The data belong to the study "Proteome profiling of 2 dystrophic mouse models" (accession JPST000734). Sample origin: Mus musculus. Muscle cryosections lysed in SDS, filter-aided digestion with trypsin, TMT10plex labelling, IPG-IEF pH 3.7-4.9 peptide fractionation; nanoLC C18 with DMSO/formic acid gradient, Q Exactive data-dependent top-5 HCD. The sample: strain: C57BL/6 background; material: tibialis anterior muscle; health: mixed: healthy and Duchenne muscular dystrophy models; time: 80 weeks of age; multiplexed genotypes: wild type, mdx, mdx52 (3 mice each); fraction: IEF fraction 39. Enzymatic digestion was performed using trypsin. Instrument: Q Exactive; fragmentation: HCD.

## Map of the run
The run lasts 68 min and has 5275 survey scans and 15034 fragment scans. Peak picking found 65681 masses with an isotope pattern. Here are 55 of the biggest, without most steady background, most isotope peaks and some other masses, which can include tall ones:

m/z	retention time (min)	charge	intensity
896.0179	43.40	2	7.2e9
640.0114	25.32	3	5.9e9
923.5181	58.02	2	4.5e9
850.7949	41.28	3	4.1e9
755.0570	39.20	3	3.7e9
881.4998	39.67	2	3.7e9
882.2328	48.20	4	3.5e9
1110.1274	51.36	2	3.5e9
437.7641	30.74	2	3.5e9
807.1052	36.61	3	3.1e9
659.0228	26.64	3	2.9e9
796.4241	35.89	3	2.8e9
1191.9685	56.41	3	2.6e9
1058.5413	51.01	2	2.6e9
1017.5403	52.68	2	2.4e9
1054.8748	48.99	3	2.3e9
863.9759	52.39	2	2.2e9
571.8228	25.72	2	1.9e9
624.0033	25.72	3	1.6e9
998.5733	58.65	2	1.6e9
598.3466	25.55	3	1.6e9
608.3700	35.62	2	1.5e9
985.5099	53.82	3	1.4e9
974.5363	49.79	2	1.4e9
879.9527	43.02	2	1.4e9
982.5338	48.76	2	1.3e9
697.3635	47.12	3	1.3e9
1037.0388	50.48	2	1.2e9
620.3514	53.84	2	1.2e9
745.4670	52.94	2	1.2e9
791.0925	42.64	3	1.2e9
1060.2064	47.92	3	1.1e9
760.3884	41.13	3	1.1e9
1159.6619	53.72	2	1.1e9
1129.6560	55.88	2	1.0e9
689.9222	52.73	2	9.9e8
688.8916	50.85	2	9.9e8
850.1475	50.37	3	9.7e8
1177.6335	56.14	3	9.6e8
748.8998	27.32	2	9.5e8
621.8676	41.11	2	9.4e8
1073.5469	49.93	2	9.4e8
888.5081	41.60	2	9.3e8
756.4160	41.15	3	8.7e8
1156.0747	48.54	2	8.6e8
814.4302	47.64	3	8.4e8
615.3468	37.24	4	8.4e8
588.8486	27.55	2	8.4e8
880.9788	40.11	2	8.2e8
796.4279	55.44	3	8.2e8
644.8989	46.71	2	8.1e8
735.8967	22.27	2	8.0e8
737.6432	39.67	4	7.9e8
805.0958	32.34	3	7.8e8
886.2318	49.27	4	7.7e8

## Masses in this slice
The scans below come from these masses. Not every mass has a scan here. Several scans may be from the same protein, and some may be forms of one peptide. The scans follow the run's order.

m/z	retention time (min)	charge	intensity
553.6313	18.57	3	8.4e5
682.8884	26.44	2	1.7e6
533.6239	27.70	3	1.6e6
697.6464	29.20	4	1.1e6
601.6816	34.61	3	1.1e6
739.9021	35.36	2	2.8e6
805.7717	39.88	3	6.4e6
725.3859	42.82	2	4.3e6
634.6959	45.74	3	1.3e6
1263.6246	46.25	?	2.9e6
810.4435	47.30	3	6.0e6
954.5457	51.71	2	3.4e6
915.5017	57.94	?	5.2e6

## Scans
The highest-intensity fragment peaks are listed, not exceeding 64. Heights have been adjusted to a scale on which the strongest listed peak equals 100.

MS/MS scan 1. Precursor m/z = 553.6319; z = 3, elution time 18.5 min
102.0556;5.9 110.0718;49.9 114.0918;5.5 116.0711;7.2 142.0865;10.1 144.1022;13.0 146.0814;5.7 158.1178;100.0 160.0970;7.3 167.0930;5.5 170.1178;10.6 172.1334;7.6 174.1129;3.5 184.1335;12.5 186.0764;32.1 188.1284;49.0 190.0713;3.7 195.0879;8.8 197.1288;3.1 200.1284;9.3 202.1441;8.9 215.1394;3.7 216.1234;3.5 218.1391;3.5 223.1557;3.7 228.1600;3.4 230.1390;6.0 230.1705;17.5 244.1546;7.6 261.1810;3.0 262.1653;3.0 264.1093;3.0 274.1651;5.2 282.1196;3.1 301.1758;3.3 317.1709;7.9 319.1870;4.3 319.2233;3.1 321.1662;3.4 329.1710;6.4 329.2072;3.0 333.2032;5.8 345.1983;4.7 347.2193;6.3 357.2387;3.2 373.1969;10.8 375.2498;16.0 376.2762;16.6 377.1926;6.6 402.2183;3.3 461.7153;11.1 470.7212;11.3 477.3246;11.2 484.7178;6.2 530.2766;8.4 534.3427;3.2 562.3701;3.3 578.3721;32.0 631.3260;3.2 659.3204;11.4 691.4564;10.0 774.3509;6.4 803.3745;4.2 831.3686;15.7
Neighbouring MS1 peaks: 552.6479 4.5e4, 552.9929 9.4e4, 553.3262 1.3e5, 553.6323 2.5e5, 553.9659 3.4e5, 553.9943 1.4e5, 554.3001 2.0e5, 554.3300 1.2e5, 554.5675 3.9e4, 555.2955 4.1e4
Marked peaks: imm E = 102.0556, imm H = 110.0718, cleaved tag = 230.1705, b1 = 345.1983, y1 = 376.2762, b2 = 402.2183, y2 = 477.3246, b7^2+ = 484.7178, b3 = 530.2766, y3 = 578.3721, a4 = 631.3260, b4 = 659.3204, y4 = 691.4564, b5 = 774.3509, a6 = 803.3745, b6 = 831.3686
Sequence: [TMT6plex]-DGQEN[Deamidated]GHITTK[TMT6plex] (secure, 99%)

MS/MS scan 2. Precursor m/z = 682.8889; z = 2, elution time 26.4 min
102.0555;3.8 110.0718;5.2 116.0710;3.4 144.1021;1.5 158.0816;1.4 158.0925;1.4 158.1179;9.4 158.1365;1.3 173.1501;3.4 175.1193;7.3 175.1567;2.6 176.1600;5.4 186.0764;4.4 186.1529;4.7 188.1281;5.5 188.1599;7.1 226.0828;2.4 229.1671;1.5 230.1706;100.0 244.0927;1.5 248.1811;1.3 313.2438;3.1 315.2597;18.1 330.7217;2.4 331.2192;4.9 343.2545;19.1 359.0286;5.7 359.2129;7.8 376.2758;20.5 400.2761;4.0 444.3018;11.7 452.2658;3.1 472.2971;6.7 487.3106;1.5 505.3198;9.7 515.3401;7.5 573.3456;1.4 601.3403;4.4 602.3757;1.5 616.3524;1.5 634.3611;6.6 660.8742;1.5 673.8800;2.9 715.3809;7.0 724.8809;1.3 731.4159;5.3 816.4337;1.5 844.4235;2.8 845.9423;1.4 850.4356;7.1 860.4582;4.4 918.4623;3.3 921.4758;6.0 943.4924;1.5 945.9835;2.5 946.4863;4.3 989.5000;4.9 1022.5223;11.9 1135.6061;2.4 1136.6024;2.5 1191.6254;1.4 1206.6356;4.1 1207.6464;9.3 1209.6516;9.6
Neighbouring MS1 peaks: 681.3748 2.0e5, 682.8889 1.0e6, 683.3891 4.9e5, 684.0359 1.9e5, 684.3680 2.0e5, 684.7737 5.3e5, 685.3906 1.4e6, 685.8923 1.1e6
Marked peaks: imm E = 102.0555, cleaved tag = 230.1706, a1 = 315.2597, b1 = 343.2545, y1 = 376.2758, b2 = 444.3018, y2-18 = 487.3106, y2 = 505.3198, b3 = 515.3401, b4 = 602.3757, y3-18 = 616.3524, y3 = 634.3611, precursor-18^2+ = 673.8800, b5 = 731.4159, y5 = 850.4356, b6 = 860.4582, y6 = 921.4758, b7 = 989.5000, y7 = 1022.5223
Sequence: [TMT6plex]-ITASEEEK[TMT6plex] (secure, 99%)

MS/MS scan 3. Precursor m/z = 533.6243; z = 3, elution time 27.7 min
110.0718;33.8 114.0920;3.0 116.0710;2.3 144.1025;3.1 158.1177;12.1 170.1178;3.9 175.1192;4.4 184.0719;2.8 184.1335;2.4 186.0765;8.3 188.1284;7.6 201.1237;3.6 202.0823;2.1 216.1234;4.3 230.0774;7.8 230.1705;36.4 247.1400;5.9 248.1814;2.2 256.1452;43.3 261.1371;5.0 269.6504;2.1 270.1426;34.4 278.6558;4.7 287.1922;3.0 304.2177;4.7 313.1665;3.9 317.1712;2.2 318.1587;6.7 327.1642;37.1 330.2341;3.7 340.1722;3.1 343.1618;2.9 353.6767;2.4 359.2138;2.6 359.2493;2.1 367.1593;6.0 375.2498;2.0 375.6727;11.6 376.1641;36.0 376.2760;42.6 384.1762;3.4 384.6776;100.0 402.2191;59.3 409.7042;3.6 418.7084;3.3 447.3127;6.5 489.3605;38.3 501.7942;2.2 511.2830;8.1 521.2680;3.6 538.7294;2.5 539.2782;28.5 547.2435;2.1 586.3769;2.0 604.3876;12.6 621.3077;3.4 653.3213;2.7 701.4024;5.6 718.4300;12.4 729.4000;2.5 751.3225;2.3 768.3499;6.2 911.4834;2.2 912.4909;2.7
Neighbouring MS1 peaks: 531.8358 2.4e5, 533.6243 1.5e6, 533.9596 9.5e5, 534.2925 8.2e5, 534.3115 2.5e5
Marked peaks: imm H = 110.0718, ND-28 internal = 202.0823, ND internal = 230.0774, cleaved tag = 230.1705, b3-18^2+ = 261.1371, b3^2+ = 270.1426, b1 = 287.1922, b4-18^2+ = 318.1587, b4^2+ = 327.1642, NDL internal = 343.1618, y1-17 = 359.2493, b5-18^2+ = 375.6727, b5-17^2+ = 376.1641, y1 = 376.2760, b5^2+ = 384.6776, b2 = 402.2191, y2 = 489.3605, a3 = 511.2830, b3-18 = 521.2680, b3 = 539.2782, b8-17^2+ = 547.2435, y3-18 = 586.3769, y3 = 604.3876, b4 = 653.3213, y4-17 = 701.4024, y4 = 718.4300, b5-17 = 751.3225, b5 = 768.3499
Sequence: [TMT6plex]-GN[Deamidated]HNDLNDLK[TMT6plex] (secure, 99%)

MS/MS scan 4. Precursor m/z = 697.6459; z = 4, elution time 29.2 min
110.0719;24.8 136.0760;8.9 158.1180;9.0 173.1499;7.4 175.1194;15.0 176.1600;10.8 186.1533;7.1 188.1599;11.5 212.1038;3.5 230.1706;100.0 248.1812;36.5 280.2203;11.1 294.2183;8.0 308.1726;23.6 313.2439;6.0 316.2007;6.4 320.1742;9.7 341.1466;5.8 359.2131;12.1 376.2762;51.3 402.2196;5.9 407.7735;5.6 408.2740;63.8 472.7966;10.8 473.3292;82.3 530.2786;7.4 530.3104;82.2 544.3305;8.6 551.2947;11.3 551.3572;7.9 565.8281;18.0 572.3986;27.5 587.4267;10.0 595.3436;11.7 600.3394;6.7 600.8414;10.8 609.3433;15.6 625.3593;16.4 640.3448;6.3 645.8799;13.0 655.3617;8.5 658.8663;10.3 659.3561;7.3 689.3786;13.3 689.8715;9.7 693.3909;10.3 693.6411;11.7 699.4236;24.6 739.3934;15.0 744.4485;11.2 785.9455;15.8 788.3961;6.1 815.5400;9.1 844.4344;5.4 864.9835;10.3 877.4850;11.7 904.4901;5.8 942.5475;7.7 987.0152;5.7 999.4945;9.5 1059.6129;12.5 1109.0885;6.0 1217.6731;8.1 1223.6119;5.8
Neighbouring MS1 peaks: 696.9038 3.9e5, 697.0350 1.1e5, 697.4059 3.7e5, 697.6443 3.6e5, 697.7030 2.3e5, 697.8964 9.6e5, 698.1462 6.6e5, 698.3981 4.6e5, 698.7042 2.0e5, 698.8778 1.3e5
Marked peaks: PN internal = 212.1038, cleaved tag = 230.1706, b1^2+ = 294.2183, PNE internal = 341.1466, y1 = 376.2762, b3^2+ = 408.2740, b4^2+ = 472.7966, y2 = 473.3292, b5^2+ = 530.3104, EK[TMT6plex]G internal = 544.3305, y6^2+ = 551.3572, b6^2+ = 565.8281, y3 = 572.3986, b1 = 587.4267, b7-18^2+ = 600.3394, b7^2+ = 609.3433, EK[TMT6plex]GD internal = 659.3561, precursor-17^4+ = 693.3909, precursor-17^4+ iso1 = 693.6411, b14^3+ = 739.3934, y5 = 744.4485, y10^2+ = 785.9455, b3 = 815.5400, y12^2+ = 864.9835, y14^2+ = 987.0152, b5 = 1059.6129, b7 = 1217.6731
Sequence: [TMT6plex]-K[TMT6plex]LDEDASPNEEK[TMT6plex]GDVPK[TMT6plex] (secure, 99%)

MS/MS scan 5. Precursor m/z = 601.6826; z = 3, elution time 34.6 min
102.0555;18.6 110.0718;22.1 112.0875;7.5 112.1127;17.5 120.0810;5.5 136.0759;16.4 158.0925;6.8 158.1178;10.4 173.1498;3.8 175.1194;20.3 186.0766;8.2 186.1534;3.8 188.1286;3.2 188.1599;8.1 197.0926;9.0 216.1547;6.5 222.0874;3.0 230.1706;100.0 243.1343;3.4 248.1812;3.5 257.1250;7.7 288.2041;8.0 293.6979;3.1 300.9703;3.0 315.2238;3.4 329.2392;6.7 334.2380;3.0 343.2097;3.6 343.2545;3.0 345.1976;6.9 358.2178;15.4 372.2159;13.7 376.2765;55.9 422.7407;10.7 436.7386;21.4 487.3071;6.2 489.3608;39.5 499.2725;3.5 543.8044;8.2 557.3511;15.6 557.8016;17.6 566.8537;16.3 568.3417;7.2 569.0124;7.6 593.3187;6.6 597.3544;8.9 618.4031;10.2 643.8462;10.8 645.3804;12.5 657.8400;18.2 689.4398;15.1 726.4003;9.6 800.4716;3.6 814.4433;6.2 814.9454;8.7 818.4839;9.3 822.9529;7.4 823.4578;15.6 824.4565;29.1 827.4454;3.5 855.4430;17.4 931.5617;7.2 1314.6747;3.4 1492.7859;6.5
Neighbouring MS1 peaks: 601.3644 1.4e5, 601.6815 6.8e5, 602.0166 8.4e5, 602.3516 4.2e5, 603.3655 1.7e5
Marked peaks: imm E = 102.0555, imm R-17 = 112.0875, cleaved tag = 230.1706, b3^2+ = 372.2159, y1 = 376.2765, b4^2+ = 436.7386, y2 = 489.3608, b6^2+ = 557.8016, b7^2+ = 593.3187, b2-17 = 597.3544, y3 = 618.4031, b8^2+ = 657.8400, y4 = 689.4398, b3-17 = 726.4003, y5-18 = 800.4716, y5 = 818.4839, b4-17 = 855.4430, y6 = 931.5617, b8 = 1314.6747
Sequence: [TMT6plex]-RK[Succinyl]EEIEAEIK[TMT6plex] (probable, 90%)

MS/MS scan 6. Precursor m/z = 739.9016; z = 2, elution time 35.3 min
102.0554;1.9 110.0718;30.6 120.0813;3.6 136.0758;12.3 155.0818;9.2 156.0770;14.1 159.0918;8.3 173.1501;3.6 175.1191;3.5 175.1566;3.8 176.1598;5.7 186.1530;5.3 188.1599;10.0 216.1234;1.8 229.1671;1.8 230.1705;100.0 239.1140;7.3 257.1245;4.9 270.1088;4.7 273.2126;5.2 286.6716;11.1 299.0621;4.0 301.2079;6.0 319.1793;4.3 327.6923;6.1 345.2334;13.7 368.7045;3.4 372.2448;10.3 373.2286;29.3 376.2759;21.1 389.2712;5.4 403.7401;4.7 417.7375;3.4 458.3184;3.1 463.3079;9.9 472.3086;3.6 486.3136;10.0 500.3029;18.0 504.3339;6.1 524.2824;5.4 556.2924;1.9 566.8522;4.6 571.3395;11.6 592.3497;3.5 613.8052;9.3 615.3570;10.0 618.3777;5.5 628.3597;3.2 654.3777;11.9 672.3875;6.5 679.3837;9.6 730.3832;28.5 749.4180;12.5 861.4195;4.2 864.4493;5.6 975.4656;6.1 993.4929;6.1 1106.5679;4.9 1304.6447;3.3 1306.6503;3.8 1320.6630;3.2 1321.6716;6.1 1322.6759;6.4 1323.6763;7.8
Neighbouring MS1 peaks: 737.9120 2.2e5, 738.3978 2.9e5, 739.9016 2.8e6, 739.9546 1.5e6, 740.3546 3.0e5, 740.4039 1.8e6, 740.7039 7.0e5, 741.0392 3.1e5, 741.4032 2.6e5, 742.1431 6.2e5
Marked peaks: imm E = 102.0554, cleaved tag = 230.1705, a1 = 345.2334, b1 = 373.2286, y1 = 376.2759, a2 = 458.3184, b2 = 486.3136, y2 = 504.3339, b3 = 615.3570, y3 = 618.3777, b4 = 730.3832, y4 = 749.4180, b5 = 861.4195, y5 = 864.4493, b6 = 975.4656, y6 = 993.4929, y7 = 1106.5679
Sequence: [TMT6plex]-E[Methyl]LEDMNQK[TMT6plex] (probable, 90%)

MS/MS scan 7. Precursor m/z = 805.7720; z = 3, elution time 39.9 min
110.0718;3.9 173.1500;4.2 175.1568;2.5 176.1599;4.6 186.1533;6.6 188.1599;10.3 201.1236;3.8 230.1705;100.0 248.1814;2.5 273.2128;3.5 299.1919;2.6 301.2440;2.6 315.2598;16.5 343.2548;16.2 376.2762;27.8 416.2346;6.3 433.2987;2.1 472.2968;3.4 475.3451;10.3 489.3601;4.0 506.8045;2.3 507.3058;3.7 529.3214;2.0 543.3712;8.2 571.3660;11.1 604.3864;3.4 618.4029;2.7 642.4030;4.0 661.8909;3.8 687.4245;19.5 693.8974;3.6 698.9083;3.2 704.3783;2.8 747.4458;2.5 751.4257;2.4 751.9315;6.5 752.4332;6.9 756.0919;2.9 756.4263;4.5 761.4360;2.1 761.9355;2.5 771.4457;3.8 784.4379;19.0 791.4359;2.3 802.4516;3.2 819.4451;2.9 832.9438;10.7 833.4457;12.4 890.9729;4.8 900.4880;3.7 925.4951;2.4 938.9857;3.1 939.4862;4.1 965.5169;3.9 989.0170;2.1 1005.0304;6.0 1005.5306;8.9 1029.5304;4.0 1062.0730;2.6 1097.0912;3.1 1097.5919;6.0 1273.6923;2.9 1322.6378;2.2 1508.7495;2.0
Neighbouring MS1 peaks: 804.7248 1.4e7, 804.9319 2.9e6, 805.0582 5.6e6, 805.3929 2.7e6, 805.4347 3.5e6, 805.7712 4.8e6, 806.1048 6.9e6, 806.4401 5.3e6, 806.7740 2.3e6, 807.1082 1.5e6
Marked peaks: none made
Sequence: unassigned

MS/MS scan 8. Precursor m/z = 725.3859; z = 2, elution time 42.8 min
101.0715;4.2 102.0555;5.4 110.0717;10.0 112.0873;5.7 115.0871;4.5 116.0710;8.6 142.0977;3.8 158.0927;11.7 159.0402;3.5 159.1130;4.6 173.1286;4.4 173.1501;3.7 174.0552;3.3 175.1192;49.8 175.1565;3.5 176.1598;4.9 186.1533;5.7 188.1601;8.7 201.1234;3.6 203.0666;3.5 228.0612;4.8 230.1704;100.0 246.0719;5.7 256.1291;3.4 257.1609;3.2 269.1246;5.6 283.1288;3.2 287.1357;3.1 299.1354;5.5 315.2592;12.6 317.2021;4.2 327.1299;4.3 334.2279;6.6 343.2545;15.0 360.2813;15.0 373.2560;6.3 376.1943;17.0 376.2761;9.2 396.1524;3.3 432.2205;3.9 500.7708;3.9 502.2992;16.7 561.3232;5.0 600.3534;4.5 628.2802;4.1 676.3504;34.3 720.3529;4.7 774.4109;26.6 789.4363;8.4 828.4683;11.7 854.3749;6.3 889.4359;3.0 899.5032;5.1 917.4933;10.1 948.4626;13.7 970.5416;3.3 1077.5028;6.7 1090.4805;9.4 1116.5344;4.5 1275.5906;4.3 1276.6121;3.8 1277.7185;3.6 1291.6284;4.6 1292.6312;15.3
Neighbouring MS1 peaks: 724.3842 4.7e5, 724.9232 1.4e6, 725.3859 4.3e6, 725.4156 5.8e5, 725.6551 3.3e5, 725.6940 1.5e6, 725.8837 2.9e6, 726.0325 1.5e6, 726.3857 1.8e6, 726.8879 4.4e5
Marked peaks: imm Q = 101.0715, imm E = 102.0555, imm R-17 = 112.0873, y1-17 = 158.0927, y1 = 175.1192, cleaved tag = 230.1704, y2-17 = 287.1357, a1 = 315.2592, b1 = 343.2545, y4 = 432.2205, b2 = 561.3232, b3 = 676.3504, y7 = 774.4109, b4 = 789.4363, y8 = 889.4359, b5 = 917.4933, y9-17 = 1090.4805
Sequence: [TMT6plex]-IW[Dioxidation]DLQTGAER (probable, 90%)

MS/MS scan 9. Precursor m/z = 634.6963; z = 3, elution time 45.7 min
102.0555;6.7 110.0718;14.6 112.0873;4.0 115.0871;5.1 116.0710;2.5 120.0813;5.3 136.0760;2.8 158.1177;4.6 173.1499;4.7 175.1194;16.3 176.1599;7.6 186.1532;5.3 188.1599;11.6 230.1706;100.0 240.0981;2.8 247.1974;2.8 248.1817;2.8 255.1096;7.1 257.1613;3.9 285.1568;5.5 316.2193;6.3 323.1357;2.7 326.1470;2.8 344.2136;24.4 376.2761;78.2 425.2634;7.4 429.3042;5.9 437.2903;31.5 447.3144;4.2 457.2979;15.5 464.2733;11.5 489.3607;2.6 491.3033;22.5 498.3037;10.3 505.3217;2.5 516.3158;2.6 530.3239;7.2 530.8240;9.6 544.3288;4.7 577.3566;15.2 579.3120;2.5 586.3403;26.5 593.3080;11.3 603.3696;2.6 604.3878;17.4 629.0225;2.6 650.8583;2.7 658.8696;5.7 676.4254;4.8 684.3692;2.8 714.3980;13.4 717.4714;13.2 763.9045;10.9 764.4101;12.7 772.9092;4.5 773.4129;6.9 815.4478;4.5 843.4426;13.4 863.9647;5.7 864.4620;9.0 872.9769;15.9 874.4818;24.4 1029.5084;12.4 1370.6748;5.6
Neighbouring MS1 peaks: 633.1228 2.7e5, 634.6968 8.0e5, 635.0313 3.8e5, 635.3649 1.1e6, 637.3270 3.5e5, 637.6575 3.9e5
Marked peaks: imm E = 102.0555, imm R-17 = 112.0873, cleaved tag = 230.1706, a1 = 316.2193, b1 = 344.2136, y1 = 376.2761, a2 = 429.3042, y5^2+ = 437.2903, b2 = 457.2979, y2 = 491.3033, DRLI internal = 498.3037, y7^2+ = 530.3239, b3 = 586.3403, b8^2+ = 593.3080, y3 = 604.3878, precursor-17^3+ = 629.0225, y9^2+ = 658.8696, b4 = 714.3980, y4 = 717.4714, b11^2+ = 763.9045, b11^2+ iso1 = 764.4101, a5 = 815.4478, b5 = 843.4426, b7 = 1029.5084
Sequence: [TMT6plex]-NLEQEADRLIDK[TMT6plex] (secure, 99%)

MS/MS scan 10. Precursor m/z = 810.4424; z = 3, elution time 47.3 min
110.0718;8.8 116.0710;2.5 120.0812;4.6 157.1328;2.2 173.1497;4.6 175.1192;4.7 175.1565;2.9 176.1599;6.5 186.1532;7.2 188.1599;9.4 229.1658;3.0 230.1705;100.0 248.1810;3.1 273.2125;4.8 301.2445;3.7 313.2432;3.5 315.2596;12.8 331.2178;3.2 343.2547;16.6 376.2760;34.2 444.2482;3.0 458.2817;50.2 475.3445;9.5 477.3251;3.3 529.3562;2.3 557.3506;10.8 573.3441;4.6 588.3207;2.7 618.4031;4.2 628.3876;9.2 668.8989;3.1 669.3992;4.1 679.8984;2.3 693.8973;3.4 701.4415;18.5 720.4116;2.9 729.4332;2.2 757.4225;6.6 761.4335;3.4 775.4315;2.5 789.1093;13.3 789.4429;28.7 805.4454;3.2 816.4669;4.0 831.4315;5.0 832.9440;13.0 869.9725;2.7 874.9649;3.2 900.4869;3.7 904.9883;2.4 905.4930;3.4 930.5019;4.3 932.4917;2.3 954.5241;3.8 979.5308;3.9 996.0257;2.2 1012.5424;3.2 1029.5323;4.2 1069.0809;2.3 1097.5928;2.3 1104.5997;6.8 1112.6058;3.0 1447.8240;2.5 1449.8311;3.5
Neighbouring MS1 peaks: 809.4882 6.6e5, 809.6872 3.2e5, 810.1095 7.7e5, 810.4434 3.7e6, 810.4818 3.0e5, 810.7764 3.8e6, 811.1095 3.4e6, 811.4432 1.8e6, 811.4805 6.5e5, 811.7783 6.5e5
Marked peaks: cleaved tag = 230.1705, a1 = 315.2596, b1 = 343.2547, y1 = 376.2760, b2 = 458.2817, y2 = 475.3445, a3 = 529.3562, b3 = 557.3506, y3 = 618.4031, b4 = 628.3876, b8^2+ = 693.8973, y4-64 = 701.4415, b9^2+ = 775.4315, precursor-64^3+ = 789.1093, precursor-64^3+ iso1 = 789.4429, y5-64 = 816.4669, b10^2+ = 832.9440, b6 = 900.4869, y6-64 = 979.5308, b7 = 1029.5323
Sequence: [TMT6plex]-IDVAEE[Methyl]EK[TMT6plex]YDM[Oxidation]E[Methyl]VK[TMT6plex] (favoured, 80%); or [TMT6plex]-IDVAE[Methyl]EEK[TMT6plex]YDM[Oxidation]E[Methyl]VK[TMT6plex] (outside chance, 5%); or something else (outside chance, 15%)
The site of the modification is ambiguous.

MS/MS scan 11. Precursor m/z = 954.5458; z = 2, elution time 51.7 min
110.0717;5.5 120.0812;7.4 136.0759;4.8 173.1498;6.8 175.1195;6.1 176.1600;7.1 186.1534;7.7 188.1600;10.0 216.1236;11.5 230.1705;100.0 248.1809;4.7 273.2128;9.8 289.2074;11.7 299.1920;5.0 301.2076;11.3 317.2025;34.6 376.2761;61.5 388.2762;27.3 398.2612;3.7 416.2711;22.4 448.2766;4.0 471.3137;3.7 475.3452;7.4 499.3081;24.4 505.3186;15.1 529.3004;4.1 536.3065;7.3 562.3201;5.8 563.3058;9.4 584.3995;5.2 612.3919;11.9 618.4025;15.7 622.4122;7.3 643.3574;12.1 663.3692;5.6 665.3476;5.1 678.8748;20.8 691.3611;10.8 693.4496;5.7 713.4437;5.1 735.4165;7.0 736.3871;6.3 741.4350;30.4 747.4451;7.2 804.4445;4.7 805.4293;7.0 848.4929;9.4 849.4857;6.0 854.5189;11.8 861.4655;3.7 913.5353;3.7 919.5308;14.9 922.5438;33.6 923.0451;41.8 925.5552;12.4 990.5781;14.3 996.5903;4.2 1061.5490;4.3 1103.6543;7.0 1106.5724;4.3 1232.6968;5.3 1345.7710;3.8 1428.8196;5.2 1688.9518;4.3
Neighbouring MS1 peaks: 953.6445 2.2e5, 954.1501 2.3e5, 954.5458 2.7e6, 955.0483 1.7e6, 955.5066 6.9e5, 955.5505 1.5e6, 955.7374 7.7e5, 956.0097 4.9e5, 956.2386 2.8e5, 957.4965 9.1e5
Marked peaks: cleaved tag = 230.1705, a1 = 289.2074, b1 = 317.2025, y1 = 376.2761, a2 = 388.2762, b2-18 = 398.2612, b2 = 416.2711, b3-64 = 499.3081, y2 = 505.3186, b3 = 563.3058, b4-64 = 612.3919, y3 = 618.4025, b5-64 = 741.4350, y4 = 747.4451, b5 = 805.4293, y5 = 848.4929, b6-64 = 854.5189, y6 = 919.5308, precursor-64^2+ = 922.5438, precursor-64^2+ iso1 = 923.0451, b7-64 = 925.5552, b8-64 = 996.5903, y8 = 1103.6543, y9 = 1232.6968, y10 = 1345.7710, y11-64 = 1428.8196
Sequence: [TMT6plex]-SVM[Oxidation]LQ[Deamidated]IAATELEK[TMT6plex] (secure, 99%)

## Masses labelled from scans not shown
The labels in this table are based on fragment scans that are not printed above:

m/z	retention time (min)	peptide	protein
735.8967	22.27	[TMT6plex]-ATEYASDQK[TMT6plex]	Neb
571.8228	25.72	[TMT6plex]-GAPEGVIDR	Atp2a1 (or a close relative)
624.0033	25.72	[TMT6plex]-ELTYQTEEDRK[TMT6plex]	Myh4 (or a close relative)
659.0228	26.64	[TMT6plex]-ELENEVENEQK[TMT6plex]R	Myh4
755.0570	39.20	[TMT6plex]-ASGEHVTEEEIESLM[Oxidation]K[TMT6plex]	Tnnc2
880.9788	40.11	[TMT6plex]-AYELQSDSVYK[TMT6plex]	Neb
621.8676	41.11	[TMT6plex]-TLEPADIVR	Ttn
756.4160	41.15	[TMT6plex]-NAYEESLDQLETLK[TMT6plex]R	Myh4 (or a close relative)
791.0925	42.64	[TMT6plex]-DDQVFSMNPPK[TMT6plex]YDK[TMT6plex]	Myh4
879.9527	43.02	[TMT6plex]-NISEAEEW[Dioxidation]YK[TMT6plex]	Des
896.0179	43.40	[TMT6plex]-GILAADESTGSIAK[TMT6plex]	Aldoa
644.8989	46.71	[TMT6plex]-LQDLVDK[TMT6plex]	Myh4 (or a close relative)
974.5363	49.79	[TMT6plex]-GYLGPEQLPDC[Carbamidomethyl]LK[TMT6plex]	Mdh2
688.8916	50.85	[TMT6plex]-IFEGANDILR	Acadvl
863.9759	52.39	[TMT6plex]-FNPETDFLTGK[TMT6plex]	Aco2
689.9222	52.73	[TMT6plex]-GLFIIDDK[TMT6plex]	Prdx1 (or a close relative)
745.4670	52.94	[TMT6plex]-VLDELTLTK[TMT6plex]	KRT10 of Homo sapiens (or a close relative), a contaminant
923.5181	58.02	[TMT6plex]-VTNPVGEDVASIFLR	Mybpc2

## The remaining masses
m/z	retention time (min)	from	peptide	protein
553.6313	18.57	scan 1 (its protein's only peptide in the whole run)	[TMT6plex]-DGQEN[Deamidated]GHITTK[TMT6plex]	Igf2r (rests on one peptide)
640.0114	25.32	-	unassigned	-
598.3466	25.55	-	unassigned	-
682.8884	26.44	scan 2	[TMT6plex]-ITASEEEK[TMT6plex]	Xirp2
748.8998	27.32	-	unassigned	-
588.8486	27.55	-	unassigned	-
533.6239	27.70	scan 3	[TMT6plex]-GN[Deamidated]HNDLNDLK[TMT6plex]	Lama2
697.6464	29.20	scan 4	[TMT6plex]-K[TMT6plex]LDEDASPNEEK[TMT6plex]GDVPK[TMT6plex]	Klc2
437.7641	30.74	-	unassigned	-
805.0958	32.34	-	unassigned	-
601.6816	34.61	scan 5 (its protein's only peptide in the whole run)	[TMT6plex]-RK[Succinyl]EEIEAEIK[TMT6plex]	Psmd9 (rests on one peptide)
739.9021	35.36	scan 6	[TMT6plex]-E[Methyl]LEDMNQK[TMT6plex]	Tnni2
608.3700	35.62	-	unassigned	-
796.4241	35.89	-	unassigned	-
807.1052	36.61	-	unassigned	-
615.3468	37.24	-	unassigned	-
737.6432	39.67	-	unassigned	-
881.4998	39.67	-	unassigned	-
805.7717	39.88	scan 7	unassigned	-
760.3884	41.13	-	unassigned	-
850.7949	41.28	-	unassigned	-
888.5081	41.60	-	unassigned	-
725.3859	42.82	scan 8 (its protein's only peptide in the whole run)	[TMT6plex]-IW[Dioxidation]DLQTGAER	Coro7 (rests on one peptide)
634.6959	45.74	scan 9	[TMT6plex]-NLEQEADRLIDK[TMT6plex]	Lama2
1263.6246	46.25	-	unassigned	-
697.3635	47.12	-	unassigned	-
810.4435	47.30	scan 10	[TMT6plex]-IDVAEE[Methyl]EK[TMT6plex]YDM[Oxidation]E[Methyl]VK[TMT6plex] (site uncertain)	Tnni2
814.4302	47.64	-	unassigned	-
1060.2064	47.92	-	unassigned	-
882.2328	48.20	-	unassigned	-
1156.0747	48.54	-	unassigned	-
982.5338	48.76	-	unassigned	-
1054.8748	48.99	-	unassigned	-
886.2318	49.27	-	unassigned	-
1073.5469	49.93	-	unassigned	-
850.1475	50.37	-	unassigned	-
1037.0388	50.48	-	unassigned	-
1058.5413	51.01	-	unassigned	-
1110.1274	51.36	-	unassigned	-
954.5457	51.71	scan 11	[TMT6plex]-SVM[Oxidation]LQ[Deamidated]IAATELEK[TMT6plex]	Tnni2
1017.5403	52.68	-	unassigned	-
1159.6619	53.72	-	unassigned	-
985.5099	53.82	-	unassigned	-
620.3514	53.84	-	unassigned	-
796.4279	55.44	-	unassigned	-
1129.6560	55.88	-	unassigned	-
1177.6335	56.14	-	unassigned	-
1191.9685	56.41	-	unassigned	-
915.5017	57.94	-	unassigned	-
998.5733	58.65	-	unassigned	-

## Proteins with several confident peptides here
- Scans 3 and 9: 2 peptides of Laminin subunit alpha-2 (Lama2, Q60675). These scans cover residues 1986-1995 and 2097-2108 of its 3118 residues.
- Scans 6, 10 and 11: 3 peptides of Troponin I, fast skeletal muscle (Tnni2, P13412). These scans cover residues 20-32, 72-85 and 92-99 of its 182 residues.